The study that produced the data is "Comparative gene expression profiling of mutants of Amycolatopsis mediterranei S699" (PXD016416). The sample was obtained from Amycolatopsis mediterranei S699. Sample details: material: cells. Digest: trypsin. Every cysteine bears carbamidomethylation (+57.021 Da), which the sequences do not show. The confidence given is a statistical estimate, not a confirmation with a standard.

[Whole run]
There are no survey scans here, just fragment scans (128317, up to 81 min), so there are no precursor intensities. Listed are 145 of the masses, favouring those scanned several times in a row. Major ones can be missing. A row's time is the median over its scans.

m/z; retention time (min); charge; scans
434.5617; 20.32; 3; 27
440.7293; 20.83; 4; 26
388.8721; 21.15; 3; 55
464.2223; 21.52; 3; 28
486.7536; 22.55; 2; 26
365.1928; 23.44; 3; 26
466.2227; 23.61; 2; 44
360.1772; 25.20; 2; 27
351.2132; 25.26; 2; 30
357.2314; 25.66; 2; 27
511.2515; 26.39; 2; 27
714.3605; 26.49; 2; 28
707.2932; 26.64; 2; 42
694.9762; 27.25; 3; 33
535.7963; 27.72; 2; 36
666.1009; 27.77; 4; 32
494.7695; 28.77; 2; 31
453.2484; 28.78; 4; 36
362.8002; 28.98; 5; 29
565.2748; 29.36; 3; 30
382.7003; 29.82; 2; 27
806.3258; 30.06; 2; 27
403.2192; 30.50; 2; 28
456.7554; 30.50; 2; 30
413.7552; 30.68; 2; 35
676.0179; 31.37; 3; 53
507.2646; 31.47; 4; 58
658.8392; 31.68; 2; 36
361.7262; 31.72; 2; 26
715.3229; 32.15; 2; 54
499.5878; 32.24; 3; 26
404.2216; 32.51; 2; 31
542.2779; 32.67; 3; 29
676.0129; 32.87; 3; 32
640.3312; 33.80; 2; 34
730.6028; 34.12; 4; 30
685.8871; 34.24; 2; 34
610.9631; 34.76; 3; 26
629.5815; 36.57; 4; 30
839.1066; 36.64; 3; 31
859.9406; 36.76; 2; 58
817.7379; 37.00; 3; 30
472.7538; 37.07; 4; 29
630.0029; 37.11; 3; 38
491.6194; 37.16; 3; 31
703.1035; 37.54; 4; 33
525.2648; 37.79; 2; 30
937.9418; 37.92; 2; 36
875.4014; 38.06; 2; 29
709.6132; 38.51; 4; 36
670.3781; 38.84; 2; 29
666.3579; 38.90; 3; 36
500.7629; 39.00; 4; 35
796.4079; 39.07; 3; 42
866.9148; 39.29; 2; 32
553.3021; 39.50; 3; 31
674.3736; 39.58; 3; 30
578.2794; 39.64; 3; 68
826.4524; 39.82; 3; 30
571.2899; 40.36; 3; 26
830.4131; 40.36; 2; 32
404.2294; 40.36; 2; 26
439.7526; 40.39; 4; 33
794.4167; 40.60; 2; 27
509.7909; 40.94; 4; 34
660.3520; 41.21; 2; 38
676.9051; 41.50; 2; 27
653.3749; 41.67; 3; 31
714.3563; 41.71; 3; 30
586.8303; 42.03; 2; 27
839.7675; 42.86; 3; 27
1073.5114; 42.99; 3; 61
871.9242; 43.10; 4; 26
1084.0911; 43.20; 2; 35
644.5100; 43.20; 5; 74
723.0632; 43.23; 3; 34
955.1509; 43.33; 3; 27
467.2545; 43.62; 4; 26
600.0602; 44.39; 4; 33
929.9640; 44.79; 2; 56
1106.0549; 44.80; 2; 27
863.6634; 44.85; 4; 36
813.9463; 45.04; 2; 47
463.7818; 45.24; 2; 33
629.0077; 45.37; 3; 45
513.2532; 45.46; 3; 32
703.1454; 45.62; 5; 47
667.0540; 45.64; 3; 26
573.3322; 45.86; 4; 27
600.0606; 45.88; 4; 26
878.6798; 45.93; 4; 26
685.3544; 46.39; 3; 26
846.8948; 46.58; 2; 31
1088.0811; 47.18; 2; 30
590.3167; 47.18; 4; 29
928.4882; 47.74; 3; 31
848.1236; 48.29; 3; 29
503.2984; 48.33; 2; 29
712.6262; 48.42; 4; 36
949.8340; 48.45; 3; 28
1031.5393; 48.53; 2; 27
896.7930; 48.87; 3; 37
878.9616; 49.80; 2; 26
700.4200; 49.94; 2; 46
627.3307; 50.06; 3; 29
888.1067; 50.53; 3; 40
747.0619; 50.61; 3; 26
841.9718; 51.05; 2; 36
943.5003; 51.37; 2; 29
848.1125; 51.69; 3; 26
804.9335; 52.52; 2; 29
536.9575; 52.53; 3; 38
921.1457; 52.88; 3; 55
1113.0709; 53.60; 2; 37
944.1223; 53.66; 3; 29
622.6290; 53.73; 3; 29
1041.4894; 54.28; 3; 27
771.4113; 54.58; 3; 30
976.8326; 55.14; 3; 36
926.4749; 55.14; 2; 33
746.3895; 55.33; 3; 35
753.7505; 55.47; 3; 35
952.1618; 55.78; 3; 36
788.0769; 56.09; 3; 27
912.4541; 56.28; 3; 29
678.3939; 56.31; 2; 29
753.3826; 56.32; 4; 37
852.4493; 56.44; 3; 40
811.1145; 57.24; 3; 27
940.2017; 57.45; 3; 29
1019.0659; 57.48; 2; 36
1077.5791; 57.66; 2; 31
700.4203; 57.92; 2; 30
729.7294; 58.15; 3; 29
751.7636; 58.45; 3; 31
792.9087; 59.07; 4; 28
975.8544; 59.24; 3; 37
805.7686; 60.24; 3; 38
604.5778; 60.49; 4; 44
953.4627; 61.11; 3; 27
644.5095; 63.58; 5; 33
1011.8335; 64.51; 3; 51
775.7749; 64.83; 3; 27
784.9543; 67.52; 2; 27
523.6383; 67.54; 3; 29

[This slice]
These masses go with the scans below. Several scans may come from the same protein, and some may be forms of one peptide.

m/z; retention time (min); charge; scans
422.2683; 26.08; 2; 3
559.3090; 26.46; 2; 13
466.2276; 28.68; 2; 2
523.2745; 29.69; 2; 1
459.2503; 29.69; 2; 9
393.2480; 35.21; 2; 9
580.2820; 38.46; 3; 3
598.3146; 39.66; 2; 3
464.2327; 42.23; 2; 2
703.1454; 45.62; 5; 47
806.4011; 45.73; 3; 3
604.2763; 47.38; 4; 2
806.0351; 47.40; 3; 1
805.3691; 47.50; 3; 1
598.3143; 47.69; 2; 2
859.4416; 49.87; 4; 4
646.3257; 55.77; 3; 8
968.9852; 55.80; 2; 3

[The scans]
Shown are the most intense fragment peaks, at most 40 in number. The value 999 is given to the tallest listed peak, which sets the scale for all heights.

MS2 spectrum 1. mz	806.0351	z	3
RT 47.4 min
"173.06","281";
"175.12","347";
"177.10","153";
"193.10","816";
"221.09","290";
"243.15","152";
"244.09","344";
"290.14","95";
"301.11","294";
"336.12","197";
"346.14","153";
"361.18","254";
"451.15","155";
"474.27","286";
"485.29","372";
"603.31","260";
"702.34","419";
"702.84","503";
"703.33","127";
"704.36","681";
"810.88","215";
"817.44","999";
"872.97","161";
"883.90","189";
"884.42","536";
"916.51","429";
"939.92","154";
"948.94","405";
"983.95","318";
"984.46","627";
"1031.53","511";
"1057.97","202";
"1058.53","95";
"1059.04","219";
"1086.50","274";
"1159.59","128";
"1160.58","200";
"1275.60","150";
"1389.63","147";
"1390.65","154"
Suggested sequence: DGAGFAEFTDHDYAAFVDGRPR at M+2
Probability correct: 90%
Protein: Beta-phosphoglucomutase (RAM_15150, A0A9R0U8D6)
Fragment ions: y1 (175.12) | y4 (485.29) | y4 2+ (243.15) | y12 2+ (702.34) | y17 2+ (983.95) | b2 (173.06) | b3 (244.09) | b4 (301.11) | y16-NH3 2+ (939.92) | y12 2+ isotope (702.84)

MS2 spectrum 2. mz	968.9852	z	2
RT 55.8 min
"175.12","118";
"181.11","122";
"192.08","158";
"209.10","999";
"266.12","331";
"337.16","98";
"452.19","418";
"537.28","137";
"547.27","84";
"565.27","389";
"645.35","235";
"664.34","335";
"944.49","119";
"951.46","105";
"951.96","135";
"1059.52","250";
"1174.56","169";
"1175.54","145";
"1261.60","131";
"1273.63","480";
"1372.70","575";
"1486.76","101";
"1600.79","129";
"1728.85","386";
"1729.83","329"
Suggested sequence: AHGADIVVDDLADLLEDR
Probability correct: 99%
Protein: Beta-phosphoglucomutase (RAM_15150, A0A9R0U8D6)
Fragment ions: y1 (175.12) | y5 (645.35) | y8 (944.49) | y9 (1059.52) | y10 (1174.56) | y11 (1273.63) | y12 (1372.70) | y14 (1600.79) | y16 (1728.85) | b2 (209.10) | b3 (266.12) | b4 (337.16) | b5 (452.19) | b6 (565.27) | b7 (664.34) | b6-H2O (547.27) | a2 (181.11) | a6 (537.28)

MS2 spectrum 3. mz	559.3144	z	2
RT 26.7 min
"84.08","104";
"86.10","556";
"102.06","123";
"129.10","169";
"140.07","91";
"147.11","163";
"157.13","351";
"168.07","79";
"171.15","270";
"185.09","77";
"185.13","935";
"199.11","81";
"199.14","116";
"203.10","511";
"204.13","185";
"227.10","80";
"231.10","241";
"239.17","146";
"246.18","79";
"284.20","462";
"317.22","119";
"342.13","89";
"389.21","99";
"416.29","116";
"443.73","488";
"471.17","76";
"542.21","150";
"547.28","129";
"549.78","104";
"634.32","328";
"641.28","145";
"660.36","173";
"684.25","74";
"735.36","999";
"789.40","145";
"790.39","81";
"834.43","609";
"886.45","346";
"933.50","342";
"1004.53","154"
Suggested sequence: IAVVTSSANGAK
Probability correct: 99%
Protein: Beta-phosphoglucomutase (RAM_15150, A0A9R0U8D6)
Fragment ions: y1 (147.11) | y4 (389.21) | y6 (547.28) | y7 (634.32) | y8 (735.36) | y9 (834.43) | y10 (933.50) | y11 (1004.53) | b2 (185.13) | b3 (284.20) | y1-H2O (129.10) | a2 (157.13) | int. VV-CO (171.15) | int. VV (199.14) | K-NH3 immonium (84.08) | L/I immonium (86.10)
Likely also present: TEPEDEAVVK [z=2] - b2 (231.10) | y2 (246.18) | y4 (416.29) | y6 (660.36) | y7 (789.40) | y8 (886.45)

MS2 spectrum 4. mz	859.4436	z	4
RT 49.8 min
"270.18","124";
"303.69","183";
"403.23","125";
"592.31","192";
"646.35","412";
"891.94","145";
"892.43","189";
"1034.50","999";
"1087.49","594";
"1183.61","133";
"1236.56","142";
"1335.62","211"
Suggested sequence: GKPAPDSFLAGAAALGVEPAHAAVFEDAQSGVQAGK
Probability correct: 60%
Other contenders: anything else, probability 40%
Protein: Beta-phosphoglucomutase (RAM_15150, A0A9R0U8D6), if the peptide is right
Fragment ions: y4 (403.23) | y7 (646.35) | y18 2+ (891.94) | y21 2+ (1034.50) | b13 (1183.61) | b13 2+ (592.31) | int. LGV (270.18)

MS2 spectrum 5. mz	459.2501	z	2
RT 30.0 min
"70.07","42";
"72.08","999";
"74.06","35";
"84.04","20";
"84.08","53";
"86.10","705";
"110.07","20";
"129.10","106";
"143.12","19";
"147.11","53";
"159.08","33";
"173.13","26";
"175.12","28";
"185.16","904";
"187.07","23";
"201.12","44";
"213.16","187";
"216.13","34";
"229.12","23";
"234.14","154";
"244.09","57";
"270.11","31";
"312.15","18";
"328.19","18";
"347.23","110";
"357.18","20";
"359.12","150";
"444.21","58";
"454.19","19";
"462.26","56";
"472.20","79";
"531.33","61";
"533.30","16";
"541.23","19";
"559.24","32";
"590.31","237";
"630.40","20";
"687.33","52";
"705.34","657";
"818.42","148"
Suggested sequence: VLDGADLSK
Probability correct: 99%
Protein: Beta-phosphoglucomutase (RAM_15150, A0A9R0U8D6)
Fragment ions: y1 (147.11) | y2 (234.14) | y3 (347.23) | y4 (462.26) | y5 (533.30) | y6 (590.31) | y7 (705.34) | y8 (818.42) | b2 (213.16) | b3 (328.19) | y1-H2O (129.10) | y2-H2O (216.13) | y7-H2O (687.33) | a2 (185.16) | int. AD-CO (159.08) | int. LS-CO (173.13) | int. AD (187.07) | int. LS (201.12) | int. LD (229.12) | int. DGA (244.09) | int. LDGA (357.18) | int. DGAD (359.12) | V immonium (72.08) | K-NH3 immonium (84.08) | L/I immonium (86.10)

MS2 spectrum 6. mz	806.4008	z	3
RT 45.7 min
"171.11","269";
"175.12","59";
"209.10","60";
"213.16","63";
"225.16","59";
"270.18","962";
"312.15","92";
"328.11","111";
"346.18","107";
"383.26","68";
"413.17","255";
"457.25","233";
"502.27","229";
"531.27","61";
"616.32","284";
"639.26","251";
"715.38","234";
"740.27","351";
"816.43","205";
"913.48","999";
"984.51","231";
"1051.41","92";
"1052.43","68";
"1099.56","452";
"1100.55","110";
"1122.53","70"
Suggested sequence: GIVLPEGEPDDPVDAPTVNGVGNR
Probability correct: 99%
Protein: Beta-phosphoglucomutase (RAM_15150, A0A9R0U8D6)
Fragment ions: y1 (175.12) | y3 (346.18) | y5 (502.27) | y6 (616.32) | y7 (715.38) | y8 (816.43) | y9 (913.48) | y9 2+ (457.25) | y10 (984.51) | y11 (1099.56) | b2 (171.11) | b3 (270.18) | b4 (383.26) | b11 (1122.53) | int. IV (213.16) | int. DPV (312.15) | int. PDD (328.11) | int. PEGE (413.17) | int. PDDPVD (639.26)

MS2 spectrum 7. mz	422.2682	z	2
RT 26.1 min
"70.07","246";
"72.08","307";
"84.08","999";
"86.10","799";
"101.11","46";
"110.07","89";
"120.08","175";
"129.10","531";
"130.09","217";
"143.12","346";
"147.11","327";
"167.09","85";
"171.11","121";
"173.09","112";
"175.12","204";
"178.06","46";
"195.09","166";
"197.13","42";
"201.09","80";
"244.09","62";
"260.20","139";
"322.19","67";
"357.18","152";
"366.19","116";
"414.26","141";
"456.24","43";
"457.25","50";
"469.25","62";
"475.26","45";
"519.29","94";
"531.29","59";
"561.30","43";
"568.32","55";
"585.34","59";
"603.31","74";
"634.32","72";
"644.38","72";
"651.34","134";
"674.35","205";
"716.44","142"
Suggested sequence: KNELVLK
Probability correct: 90%
Protein: Beta-phosphoglucomutase (RAM_15150, A0A9R0U8D6)
Fragment ions: y1 (147.11) | y2 (260.20) | y1-H2O (129.10) | y1-NH3 (130.09) | a1 (101.11) | int. NEL (357.18) | int. NELV (456.24) | V immonium (72.08) | K-NH3 immonium (84.08) | L/I immonium (86.10)

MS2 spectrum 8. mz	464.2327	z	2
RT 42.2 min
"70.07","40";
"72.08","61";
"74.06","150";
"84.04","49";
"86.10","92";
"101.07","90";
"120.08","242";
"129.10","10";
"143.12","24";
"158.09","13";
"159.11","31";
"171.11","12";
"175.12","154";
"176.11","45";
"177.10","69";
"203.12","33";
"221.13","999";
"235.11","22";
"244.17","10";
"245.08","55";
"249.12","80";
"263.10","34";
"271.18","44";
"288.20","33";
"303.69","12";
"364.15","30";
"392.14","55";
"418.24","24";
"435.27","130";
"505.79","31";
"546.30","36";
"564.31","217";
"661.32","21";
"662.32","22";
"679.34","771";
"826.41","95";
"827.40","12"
Suggested sequence: TFDEFLR
Probability correct: 99%
Protein: Beta-phosphoglucomutase (RAM_15150, A0A9R0U8D6)
Fragment ions: y1 (175.12) | y2 (288.20) | y3 (435.27) | y4 (564.31) | y5 (679.34) | y6 (826.41) | b2 (249.12) | b3 (364.15) | y1-NH3 (158.09) | y2-NH3 (271.18) | y3-NH3 (418.24) | y4-H2O (546.30) | y5-H2O (661.32) | y5-NH3 (662.32) | a1 (74.06) | a2 (221.13) | int. FD-CO (235.11) | int. DE (245.08) | int. FD (263.10) | int. FDE (392.14) | E-H2O immonium (84.04) | L/I immonium (86.10) | F immonium (120.08)

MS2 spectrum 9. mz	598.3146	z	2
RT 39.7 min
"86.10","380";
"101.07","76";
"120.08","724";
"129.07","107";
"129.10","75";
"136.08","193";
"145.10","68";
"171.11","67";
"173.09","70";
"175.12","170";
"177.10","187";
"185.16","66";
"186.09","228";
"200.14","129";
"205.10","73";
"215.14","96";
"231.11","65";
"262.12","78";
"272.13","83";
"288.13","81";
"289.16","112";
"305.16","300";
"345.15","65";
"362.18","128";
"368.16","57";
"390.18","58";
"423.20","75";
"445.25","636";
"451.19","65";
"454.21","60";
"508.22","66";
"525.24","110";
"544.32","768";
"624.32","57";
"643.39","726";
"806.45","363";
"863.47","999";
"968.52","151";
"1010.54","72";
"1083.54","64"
Suggested sequence: AGGFGYVVGVNR
Probability correct: 99%
Protein: Beta-phosphoglucomutase (RAM_15150, A0A9R0U8D6)
Fragment ions: y1 (175.12) | y2 (289.16) | y4 (445.25) | y5 (544.32) | y6 (643.39) | y7 (806.45) | y8 (863.47) | y9 (1010.54) | b2 (129.07) | b3 (186.09) | b5 (390.18) | y2-NH3 (272.13) | a2 (101.07) | a5 (362.18) | int. GF-CO (177.10) | int. GF (205.10) | int. GGF (262.12) | int. FGY (368.16) | F immonium (120.08) | Y immonium (136.08)

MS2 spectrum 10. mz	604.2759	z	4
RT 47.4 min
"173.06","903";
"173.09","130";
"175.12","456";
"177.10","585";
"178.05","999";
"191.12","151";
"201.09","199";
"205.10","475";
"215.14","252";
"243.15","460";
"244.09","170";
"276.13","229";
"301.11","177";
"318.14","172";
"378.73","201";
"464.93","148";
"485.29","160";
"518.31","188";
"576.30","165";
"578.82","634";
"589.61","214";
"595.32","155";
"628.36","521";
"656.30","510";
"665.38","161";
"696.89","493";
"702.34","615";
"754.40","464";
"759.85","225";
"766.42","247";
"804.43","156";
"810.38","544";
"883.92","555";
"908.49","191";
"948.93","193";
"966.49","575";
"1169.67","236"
Suggested sequence: DGAGFAEFTDHDYAAFVDGRPR
Probability correct: 99%
Protein: Beta-phosphoglucomutase (RAM_15150, A0A9R0U8D6)
Fragment ions: y1 (175.12) | y4 (485.29) | y4 2+ (243.15) | y10 2+ (576.30) | y12 2+ (702.34) | y13 2+ (759.85) | y14 2+ (810.38) | y15 2+ (883.92) | y15 3+ (589.61) | y17 3+ (656.30) | b2 (173.06) | b3 (244.09) | b4 (301.11) | int. AGF (276.13)

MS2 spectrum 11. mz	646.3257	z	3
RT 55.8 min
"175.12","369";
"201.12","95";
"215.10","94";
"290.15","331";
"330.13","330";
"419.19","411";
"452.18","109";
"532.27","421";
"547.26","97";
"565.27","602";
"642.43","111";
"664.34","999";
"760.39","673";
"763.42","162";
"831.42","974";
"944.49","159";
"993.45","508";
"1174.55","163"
The same neutral mass as scan 2, in a different charge state and at about the same time. Recurring here: that scan's b5, b6, b7, y1, y8 and y10.
Suggested sequence: AHGADIVVDDLADLLEDR
Probability correct: 99%
Protein: Beta-phosphoglucomutase (RAM_15150, A0A9R0U8D6)
Fragment ions: y1 (175.12) | y2 (290.15) | y3 (419.19) | y4 (532.27) | y6 (760.39) | y7 (831.42) | y8 (944.49) | y10 (1174.55) | b5 (452.18) | b6 (565.27) | b7 (664.34) | b8 (763.42) | b10 (993.45) | b6-H2O (547.26) | int. VD (215.10) | int. VDD (330.13)

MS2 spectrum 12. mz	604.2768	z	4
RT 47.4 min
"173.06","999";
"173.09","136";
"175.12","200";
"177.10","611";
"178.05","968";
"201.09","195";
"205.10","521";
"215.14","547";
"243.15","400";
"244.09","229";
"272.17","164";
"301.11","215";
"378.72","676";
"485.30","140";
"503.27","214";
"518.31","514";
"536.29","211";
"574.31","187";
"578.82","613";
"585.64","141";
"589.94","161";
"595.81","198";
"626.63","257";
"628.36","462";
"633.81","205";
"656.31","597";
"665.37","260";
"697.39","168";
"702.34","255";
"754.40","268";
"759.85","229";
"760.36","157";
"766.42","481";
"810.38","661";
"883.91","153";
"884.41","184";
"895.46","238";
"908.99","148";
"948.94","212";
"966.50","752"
The same precursor as scan 10 and at about the same time. Recurring here: scan 10's y1, y4, y4 2+, y12 2+, y13 2+, y14 2+, y15 2+ and y17 3+.
Suggested sequence: DGAGFAEFTDHDYAAFVDGRPR
Probability correct: 99%
Protein: Beta-phosphoglucomutase (RAM_15150, A0A9R0U8D6)
Fragment ions: y1 (175.12) | y4 (485.30) | y4 2+ (243.15) | y11 2+ (633.81) | y12 2+ (702.34) | y13 2+ (759.85) | y14 2+ (810.38) | y15 2+ (883.91) | y17 3+ (656.31) | b2 (173.06) | b3 (244.09) | b4 (301.11) | y15 2+ isotope (884.41)
Likely also present: ELAETFPVFR [z=2] - y4 (518.31) | y5 (665.37) | y6 (766.42) | y7 (895.46) | y8 (966.50)

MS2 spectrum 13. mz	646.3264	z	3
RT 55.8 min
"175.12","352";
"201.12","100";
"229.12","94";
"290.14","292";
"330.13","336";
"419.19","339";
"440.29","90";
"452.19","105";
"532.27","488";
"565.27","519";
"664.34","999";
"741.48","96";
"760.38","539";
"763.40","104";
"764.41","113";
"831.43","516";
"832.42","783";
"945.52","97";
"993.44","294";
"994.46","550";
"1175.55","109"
Same neutral mass as scan 2, in a different charge state and at about the same time. Recurring here: that scan's b5, b6, b7 and y1.
Suggested sequence: AHGADIVVDDLADLLEDR
Probability correct: 99%
Protein: Beta-phosphoglucomutase (RAM_15150, A0A9R0U8D6)
Fragment ions: y1 (175.12) | y2 (290.14) | y3 (419.19) | y4 (532.27) | y6 (760.38) | y7 (831.43) | b5 (452.19) | b6 (565.27) | b7 (664.34) | b8 (763.40) | int. DI (229.12) | int. VDD (330.13)

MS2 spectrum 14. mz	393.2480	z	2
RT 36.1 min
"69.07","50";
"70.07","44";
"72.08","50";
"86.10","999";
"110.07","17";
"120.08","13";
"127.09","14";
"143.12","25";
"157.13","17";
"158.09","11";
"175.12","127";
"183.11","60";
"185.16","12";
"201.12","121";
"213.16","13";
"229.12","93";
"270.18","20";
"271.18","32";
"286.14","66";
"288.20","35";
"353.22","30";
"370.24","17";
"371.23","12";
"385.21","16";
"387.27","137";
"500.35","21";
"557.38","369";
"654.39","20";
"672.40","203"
Suggested sequence: IDGIVIR
Probability correct: 99%
Protein: Beta-phosphoglucomutase (RAM_15150, A0A9R0U8D6)
Fragment ions: y1 (175.12) | y2 (288.20) | y3 (387.27) | y4 (500.35) | y5 (557.38) | y6 (672.40) | b2 (229.12) | b3 (286.14) | y1-NH3 (158.09) | y2-NH3 (271.18) | y3-NH3 (370.24) | y6-H2O (654.39) | a2 (201.12) | int. IV-CO (185.16) | int. IV (213.16) | int. GIV (270.18) | int. DGIV (385.21) | V immonium (72.08) | L/I immonium (86.10)

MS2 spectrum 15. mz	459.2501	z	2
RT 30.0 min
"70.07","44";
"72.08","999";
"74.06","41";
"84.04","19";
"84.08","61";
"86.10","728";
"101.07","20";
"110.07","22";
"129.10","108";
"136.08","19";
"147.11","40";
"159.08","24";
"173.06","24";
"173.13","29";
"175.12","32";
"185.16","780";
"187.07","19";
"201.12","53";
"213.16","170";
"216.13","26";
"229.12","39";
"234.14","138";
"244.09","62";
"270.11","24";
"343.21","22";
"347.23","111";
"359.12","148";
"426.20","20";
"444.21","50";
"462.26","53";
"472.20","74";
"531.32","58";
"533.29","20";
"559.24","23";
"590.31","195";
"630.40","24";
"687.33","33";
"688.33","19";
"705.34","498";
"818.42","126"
Same precursor as scan 5 and at about the same time. Recurring here: scan 5's y1, y2, y3, y4, y5, y6, y7 and y8.
Suggested sequence: VLDGADLSK
Probability correct: 99%
Protein: Beta-phosphoglucomutase (RAM_15150, A0A9R0U8D6)
Fragment ions: y1 (147.11) | y2 (234.14) | y3 (347.23) | y4 (462.26) | y5 (533.29) | y6 (590.31) | y7 (705.34) | y8 (818.42) | b2 (213.16) | y1-H2O (129.10) | y2-H2O (216.13) | y7-H2O (687.33) | a2 (185.16) | int. AD-CO (159.08) | int. DG (173.06) | int. LS-CO (173.13) | int. AD (187.07) | int. LS (201.12) | int. LD (229.12) | int. DGA (244.09) | int. DGAD (359.12) | V immonium (72.08) | K-NH3 immonium (84.08) | L/I immonium (86.10)

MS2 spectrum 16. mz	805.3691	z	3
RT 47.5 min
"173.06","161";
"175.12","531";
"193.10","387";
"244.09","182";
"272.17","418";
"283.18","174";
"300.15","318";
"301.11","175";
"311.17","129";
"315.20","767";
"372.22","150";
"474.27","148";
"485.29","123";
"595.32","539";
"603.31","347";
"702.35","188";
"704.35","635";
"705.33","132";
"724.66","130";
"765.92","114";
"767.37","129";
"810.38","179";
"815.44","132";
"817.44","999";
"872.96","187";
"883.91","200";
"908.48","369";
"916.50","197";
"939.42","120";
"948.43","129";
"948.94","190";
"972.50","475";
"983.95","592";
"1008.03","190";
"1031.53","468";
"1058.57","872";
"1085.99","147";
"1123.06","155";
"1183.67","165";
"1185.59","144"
Same neutral mass as scan 12, in a different charge state and at about the same time. Recurring here: scan 12's b2, b3, b4, y1, y4, y12 2+, y14 2+ and y15 2+.
Suggested sequence: DGAGFAEFTDHDYAAFVDGRPR
Probability correct: 90%
Protein: Beta-phosphoglucomutase (RAM_15150, A0A9R0U8D6)
Fragment ions: y1 (175.12) | y4 (485.29) | y12 2+ (702.35) | y14 2+ (810.38) | y15 2+ (883.91) | y16 2+ (948.43) | y17 2+ (983.95) | y19 2+ (1085.99) | b2 (173.06) | b3 (244.09) | b4 (301.11) | y16-H2O 2+ (939.42)
Likely also present: GYDDQDVLTELADR [z=2] - y4 (474.27) | y5 (603.31) | y6 (704.35) | y7 (817.44) | y9 (1031.53)

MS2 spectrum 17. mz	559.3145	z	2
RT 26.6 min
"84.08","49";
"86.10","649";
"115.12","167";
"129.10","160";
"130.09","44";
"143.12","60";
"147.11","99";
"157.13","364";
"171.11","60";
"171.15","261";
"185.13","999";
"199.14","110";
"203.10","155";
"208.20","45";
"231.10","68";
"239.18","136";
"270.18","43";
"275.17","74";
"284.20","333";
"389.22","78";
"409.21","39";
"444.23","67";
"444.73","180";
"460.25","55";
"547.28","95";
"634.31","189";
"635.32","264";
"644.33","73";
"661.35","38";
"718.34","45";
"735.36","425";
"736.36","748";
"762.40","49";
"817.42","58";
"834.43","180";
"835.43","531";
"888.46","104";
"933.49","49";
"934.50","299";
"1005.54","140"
Same precursor as scan 3 and at about the same time. Shared peaks include that scan's b2, b3, y1, y4, y6, y7, y8 and y9.
Suggested sequence: IAVVTSSANGAK
Probability correct: 99%
Protein: Beta-phosphoglucomutase (RAM_15150, A0A9R0U8D6)
Fragment ions: y1 (147.11) | y3 (275.17) | y4 (389.22) | y5 (460.25) | y6 (547.28) | y7 (634.31) | y8 (735.36) | y9 (834.43) | b2 (185.13) | b3 (284.20) | y1-H2O (129.10) | y1-NH3 (130.09) | a2 (157.13) | int. AV-CO (143.12) | int. AV (171.11) | int. VV-CO (171.15) | int. VV (199.14) | int. AVV (270.18) | K-NH3 immonium (84.08) | L/I immonium (86.10)

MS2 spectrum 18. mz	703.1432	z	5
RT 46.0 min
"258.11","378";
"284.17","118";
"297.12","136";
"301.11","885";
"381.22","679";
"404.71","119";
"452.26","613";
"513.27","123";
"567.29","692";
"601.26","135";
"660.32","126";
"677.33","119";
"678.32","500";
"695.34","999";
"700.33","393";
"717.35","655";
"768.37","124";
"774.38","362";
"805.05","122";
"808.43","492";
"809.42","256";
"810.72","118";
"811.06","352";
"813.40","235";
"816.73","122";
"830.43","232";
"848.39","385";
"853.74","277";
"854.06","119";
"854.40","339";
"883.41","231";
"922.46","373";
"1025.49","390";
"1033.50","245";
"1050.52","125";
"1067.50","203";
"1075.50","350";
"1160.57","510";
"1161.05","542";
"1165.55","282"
Suggested sequence: no peptide assigned

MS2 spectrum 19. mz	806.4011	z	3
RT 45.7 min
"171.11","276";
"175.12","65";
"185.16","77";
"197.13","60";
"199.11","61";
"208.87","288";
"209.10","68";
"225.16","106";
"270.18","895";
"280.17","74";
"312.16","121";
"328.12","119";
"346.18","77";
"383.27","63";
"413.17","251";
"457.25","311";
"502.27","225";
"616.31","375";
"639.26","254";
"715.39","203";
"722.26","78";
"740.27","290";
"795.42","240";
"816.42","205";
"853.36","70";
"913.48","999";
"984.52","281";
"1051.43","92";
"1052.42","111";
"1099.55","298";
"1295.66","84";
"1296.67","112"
Same precursor as scan 6 and at about the same time. Shared peaks include that scan's y5, y6, y7, y8, y9, y9 2+, y10 and y11.
Suggested sequence: GIVLPEGEPDDPVDAPTVNGVGNR
Probability correct: 99%
Protein: Beta-phosphoglucomutase (RAM_15150, A0A9R0U8D6)
Fragment ions: y1 (175.12) | y3 (346.18) | y5 (502.27) | y6 (616.31) | y7 (715.39) | y8 (816.42) | y9 (913.48) | y9 2+ (457.25) | y10 (984.52) | y11 (1099.55) | y13 (1295.66) | b2 (171.11) | b3 (270.18) | b4 (383.27) | b8 (795.42) | int. PV (197.13) | int. PT (199.11) | int. DPV (312.16) | int. PDD (328.12) | int. PEGE (413.17) | int. PDDPVD (639.26) | y13 isotope (1296.67)

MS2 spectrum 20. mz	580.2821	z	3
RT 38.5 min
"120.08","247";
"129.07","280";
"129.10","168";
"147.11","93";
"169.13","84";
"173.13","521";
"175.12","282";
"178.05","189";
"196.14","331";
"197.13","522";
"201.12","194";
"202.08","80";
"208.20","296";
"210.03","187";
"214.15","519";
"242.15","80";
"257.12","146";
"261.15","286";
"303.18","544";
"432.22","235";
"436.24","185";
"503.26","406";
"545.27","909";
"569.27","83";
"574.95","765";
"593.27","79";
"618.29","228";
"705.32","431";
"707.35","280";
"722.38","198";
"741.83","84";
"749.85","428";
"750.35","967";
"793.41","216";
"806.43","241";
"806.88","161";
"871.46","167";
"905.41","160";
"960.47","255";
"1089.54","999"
Suggested sequence: none found

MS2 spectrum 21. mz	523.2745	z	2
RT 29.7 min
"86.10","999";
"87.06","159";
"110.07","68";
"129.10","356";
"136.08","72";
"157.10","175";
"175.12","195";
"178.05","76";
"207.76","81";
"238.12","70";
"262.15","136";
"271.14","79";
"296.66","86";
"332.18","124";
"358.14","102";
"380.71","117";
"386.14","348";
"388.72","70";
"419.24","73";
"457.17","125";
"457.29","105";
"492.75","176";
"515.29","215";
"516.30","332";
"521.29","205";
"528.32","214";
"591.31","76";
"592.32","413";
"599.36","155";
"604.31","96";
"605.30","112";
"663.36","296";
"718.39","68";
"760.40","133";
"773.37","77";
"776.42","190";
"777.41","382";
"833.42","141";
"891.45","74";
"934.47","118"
Suggested sequence: GVNPYPGSVR
Probability correct: 60%
Other contenders: anything else, probability 40%
Protein: Beta-phosphoglucomutase (RAM_15150, A0A9R0U8D6), if the peptide is right
Fragment ions: y1 (175.12) | y5 (515.29) | b2 (157.10) | b3 (271.14) | a2 (129.10) | N immonium (87.06) | Y immonium (136.08)

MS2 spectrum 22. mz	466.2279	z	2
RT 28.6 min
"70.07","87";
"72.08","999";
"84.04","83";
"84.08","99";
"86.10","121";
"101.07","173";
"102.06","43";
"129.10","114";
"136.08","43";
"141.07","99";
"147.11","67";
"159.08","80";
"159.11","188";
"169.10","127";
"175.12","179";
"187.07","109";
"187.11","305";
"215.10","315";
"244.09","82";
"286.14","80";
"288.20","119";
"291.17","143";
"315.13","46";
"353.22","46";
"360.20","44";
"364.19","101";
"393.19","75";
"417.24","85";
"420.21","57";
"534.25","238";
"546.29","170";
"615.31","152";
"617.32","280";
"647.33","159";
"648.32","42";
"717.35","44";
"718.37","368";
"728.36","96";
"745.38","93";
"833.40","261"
Suggested sequence: ADQAEELR
Probability correct: 99%
Protein: Beta-phosphoglucomutase (RAM_15150, A0A9R0U8D6)
Fragment ions: y1 (175.12) | y2 (288.20) | y3 (417.24) | y4 (546.29) | y5 (617.32) | y6 (745.38) | b2 (187.07) | b3 (315.13) | y6-NH3 (728.36) | y6-H2O 2+ (364.19) | a2 (159.08) | E-H2O immonium (84.04) | L/I immonium (86.10) | Q immonium (101.07) | E immonium (102.06)
Likely also present: VDALNESGK [z=2] - y1 (147.11) | b2 (215.10) | b3 (286.14) | y3 (291.17) | y4 (420.21) | y5 (534.25) | y6 (647.33) | y7 (718.37) | y8 (833.40)

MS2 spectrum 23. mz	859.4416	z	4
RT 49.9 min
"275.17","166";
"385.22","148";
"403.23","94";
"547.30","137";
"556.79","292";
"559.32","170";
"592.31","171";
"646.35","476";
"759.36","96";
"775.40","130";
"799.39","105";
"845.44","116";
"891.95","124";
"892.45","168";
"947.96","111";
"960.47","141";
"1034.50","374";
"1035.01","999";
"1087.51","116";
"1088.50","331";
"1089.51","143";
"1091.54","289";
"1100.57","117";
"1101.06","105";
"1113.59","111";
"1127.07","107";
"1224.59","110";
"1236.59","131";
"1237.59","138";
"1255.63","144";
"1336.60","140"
Suggested sequence: GKPAPDSFLAGAAALGVEPAHAAVFEDAQSGVQAGK
Probability correct: 90%
Protein: Beta-phosphoglucomutase (RAM_15150, A0A9R0U8D6)
Fragment ions: y3 (275.17) | y4 (403.23) | y6 (559.32) | y7 (646.35) | y9 (845.44) | y10 (960.47) | y11 (1089.51) | y12 (1236.59) | y18 2+ (891.95) | y21 2+ (1034.50) | b12 2+ (556.79) | b13 2+ (592.31) | y4-H2O (385.22) | y16-NH3 2+ (799.39) | y19-NH3 2+ (947.96) | int. PAHAAV (547.30) | y18 2+ isotope (892.45) | y12 isotope (1237.59)

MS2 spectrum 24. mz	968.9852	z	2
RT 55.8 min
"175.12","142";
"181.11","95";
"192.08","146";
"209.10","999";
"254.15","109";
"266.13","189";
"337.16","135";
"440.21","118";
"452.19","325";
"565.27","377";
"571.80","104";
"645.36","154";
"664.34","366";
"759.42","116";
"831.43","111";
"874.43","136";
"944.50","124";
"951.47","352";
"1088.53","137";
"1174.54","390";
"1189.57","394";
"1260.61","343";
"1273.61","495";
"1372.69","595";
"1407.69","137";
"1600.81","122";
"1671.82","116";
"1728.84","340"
The same precursor as scan 2 and at about the same time. Recurring here: scan 2's y1, y5, y8, y10, y11, y12, y14 and y16.
Suggested sequence: AHGADIVVDDLADLLEDR
Probability correct: 99%
Protein: Beta-phosphoglucomutase (RAM_15150, A0A9R0U8D6)
Fragment ions: y1 (175.12) | y5 (645.36) | y7 (831.43) | y8 (944.50) | y10 (1174.54) | y11 (1273.61) | y12 (1372.69) | y14 (1600.81) | y15 (1671.82) | y16 (1728.84) | b2 (209.10) | b3 (266.13) | b4 (337.16) | b5 (452.19) | b6 (565.27) | b7 (664.34) | b11-H2O (1088.53) | a2 (181.11)
Likely also present: ASLADAFATVDDGEVWLR [z=2] - y6 (759.42) | y7 (874.43) | y11 (1260.61) | y12 (1407.69)

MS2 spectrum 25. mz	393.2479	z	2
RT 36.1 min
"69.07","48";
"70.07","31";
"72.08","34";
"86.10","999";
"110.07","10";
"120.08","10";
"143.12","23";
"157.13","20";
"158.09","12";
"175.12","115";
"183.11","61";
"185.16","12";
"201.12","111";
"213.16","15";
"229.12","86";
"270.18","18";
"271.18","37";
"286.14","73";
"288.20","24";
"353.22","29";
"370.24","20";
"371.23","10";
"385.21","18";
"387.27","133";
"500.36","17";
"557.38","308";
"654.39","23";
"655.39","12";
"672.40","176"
The same precursor as scan 14 and at about the same time. Recurring here: scan 14's b2, b3, y1, y2, y3, y4, y5 and y6.
Suggested sequence: IDGIVIR
Probability correct: 99%
Protein: Beta-phosphoglucomutase (RAM_15150, A0A9R0U8D6)
Fragment ions: y1 (175.12) | y2 (288.20) | y3 (387.27) | y4 (500.36) | y5 (557.38) | y6 (672.40) | b2 (229.12) | b3 (286.14) | y1-NH3 (158.09) | y2-NH3 (271.18) | y3-NH3 (370.24) | y6-H2O (654.39) | a2 (201.12) | int. IV-CO (185.16) | int. IV (213.16) | int. GIV (270.18) | int. DGIV (385.21) | V immonium (72.08) | L/I immonium (86.10)

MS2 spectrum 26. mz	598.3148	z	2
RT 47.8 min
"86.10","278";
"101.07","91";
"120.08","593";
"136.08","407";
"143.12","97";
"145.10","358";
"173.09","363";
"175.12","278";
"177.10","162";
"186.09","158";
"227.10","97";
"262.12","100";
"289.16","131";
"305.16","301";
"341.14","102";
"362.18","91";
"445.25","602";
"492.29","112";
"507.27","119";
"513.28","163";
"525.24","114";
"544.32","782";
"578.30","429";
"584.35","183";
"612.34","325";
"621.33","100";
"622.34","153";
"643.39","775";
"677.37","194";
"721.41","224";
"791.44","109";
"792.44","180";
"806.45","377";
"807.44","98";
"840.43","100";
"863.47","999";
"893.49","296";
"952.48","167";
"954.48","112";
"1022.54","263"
Same precursor as scan 9, but 8 min later. Shared peaks include that scan's b3, y1, y2, y4, y5, y6, y7 and y8.
Suggested sequence: AGGFGYVVGVNR
Probability correct: 99%
Protein: Beta-phosphoglucomutase (RAM_15150, A0A9R0U8D6)
Fragment ions: y1 (175.12) | y2 (289.16) | y4 (445.25) | y5 (544.32) | y6 (643.39) | y7 (806.45) | y8 (863.47) | b3 (186.09) | a2 (101.07) | int. GGF (262.12) | F immonium (120.08) | Y immonium (136.08)

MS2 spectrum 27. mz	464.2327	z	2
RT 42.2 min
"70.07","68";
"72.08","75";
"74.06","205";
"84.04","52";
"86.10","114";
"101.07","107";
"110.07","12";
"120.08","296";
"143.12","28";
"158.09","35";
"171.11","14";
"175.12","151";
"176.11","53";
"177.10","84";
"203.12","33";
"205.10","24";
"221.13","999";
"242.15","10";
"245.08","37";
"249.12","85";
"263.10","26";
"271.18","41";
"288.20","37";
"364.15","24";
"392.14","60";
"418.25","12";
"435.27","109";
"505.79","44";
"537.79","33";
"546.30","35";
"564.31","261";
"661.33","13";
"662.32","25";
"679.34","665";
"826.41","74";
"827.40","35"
Same precursor as scan 8 and at about the same time. The peaks in common include scan 8's b2, b3, y1, y2, y3, y4, y5 and y6.
Suggested sequence: TFDEFLR
Probability correct: 99%
Protein: Beta-phosphoglucomutase (RAM_15150, A0A9R0U8D6)
Fragment ions: y1 (175.12) | y2 (288.20) | y3 (435.27) | y4 (564.31) | y5 (679.34) | y6 (826.41) | b2 (249.12) | b3 (364.15) | y1-NH3 (158.09) | y2-NH3 (271.18) | y3-NH3 (418.25) | y4-H2O (546.30) | y5-H2O (661.33) | a1 (74.06) | a2 (221.13) | int. DE (245.08) | int. FD (263.10) | int. FDE (392.14) | E-H2O immonium (84.04) | L/I immonium (86.10) | F immonium (120.08)

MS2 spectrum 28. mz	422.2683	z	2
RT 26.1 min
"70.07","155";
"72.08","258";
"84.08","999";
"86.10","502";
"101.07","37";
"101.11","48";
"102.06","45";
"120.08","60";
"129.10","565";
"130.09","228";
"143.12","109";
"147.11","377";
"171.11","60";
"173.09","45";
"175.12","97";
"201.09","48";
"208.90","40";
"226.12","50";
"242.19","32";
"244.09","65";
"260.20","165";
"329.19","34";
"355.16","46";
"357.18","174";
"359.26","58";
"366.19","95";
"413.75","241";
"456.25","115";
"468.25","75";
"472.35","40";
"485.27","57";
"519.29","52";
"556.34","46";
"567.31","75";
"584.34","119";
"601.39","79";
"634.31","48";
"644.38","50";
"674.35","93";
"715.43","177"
Suggested sequence: KNELVLK
Probability correct: 99%
Protein: Beta-phosphoglucomutase (RAM_15150, A0A9R0U8D6)
Fragment ions: y1 (147.11) | y2 (260.20) | y3 (359.26) | y4 (472.35) | y5 (601.39) | y6 (715.43) | b4 (485.27) | b5 (584.34) | y1-H2O (129.10) | y1-NH3 (130.09) | y2-H2O (242.19) | b2-NH3 (226.12) | b3-NH3 (355.16) | b4-NH3 (468.25) | b5-NH3 (567.31) | a1 (101.11) | a5 (556.34) | precursor-NH3 2+ (413.75) | int. NE (244.09) | int. NEL (357.18) | int. NELV (456.25) | V immonium (72.08) | K-NH3 immonium (84.08) | L/I immonium (86.10) | E immonium (102.06)

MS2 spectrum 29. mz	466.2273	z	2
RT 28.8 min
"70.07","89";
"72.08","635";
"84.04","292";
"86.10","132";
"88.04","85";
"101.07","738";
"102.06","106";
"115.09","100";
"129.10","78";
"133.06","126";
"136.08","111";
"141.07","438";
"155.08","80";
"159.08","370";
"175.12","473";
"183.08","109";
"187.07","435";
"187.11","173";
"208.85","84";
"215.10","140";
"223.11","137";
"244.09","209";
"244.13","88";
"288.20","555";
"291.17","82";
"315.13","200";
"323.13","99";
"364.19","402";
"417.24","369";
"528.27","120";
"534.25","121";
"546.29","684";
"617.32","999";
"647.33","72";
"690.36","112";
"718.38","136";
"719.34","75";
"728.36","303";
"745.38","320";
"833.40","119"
Same precursor as scan 22 and at about the same time. Shared peaks include scan 22's b2, b3, y1, y2, y3, y4, y5 and y6.
Suggested sequence: ADQAEELR
Probability correct: 99%
Protein: Beta-phosphoglucomutase (RAM_15150, A0A9R0U8D6)
Fragment ions: y1 (175.12) | y2 (288.20) | y3 (417.24) | y4 (546.29) | y5 (617.32) | y6 (745.38) | b2 (187.07) | b3 (315.13) | y4-H2O (528.27) | y6-NH3 (728.36) | y6-H2O 2+ (364.19) | a2 (159.08) | int. DQ (244.09) | E-H2O immonium (84.04) | L/I immonium (86.10) | D immonium (88.04) | Q immonium (101.07) | E immonium (102.06)

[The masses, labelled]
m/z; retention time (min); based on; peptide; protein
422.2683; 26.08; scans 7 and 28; KNELVLK; Beta-phosphoglucomutase (A0A9R0U8D6)
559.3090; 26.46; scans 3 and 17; IAVVTSSANGAK; Beta-phosphoglucomutase (A0A9R0U8D6)
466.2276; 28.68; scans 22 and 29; ADQAEELR; Beta-phosphoglucomutase (A0A9R0U8D6)
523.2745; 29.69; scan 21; GVNPYPGSVR (uncertain); Beta-phosphoglucomutase (A0A9R0U8D6), if the peptide is right
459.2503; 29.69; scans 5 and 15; VLDGADLSK; Beta-phosphoglucomutase (A0A9R0U8D6)
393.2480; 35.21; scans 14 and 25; IDGIVIR; Beta-phosphoglucomutase (A0A9R0U8D6)
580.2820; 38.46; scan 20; not assigned; -
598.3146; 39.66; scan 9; AGGFGYVVGVNR; Beta-phosphoglucomutase (A0A9R0U8D6)
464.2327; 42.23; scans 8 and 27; TFDEFLR; Beta-phosphoglucomutase (A0A9R0U8D6)
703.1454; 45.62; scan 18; not assigned; -
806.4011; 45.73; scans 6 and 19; GIVLPEGEPDDPVDAPTVNGVGNR; Beta-phosphoglucomutase (A0A9R0U8D6)
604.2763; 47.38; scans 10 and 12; DGAGFAEFTDHDYAAFVDGRPR; Beta-phosphoglucomutase (A0A9R0U8D6)
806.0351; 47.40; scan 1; DGAGFAEFTDHDYAAFVDGRPR at M+2; Beta-phosphoglucomutase (A0A9R0U8D6)
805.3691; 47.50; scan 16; DGAGFAEFTDHDYAAFVDGRPR; Beta-phosphoglucomutase (A0A9R0U8D6)
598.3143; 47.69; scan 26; AGGFGYVVGVNR; Beta-phosphoglucomutase (A0A9R0U8D6)
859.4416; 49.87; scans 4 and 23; GKPAPDSFLAGAAALGVEPAHAAVFEDAQSGVQAGK; Beta-phosphoglucomutase (A0A9R0U8D6)
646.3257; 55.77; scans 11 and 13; AHGADIVVDDLADLLEDR; Beta-phosphoglucomutase (A0A9R0U8D6)
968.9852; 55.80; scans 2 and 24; AHGADIVVDDLADLLEDR; Beta-phosphoglucomutase (A0A9R0U8D6)

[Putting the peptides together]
- Scans 1, 2, 3, 5, 6, 7, 8, 9, 10, 11, 12, 13, 14, 15, 16, 17, 19, 22, 23, 24, 25, 26, 27, 28 and 29: 11 peptides of Beta-phosphoglucomutase (RAM_15150, A0A9R0U8D6). These scans cover residues 33-39, 42-63, 75-105, 132-152, 158-164 and 170-243 of its 243 residues. Scans 4 and 21 may belong here too.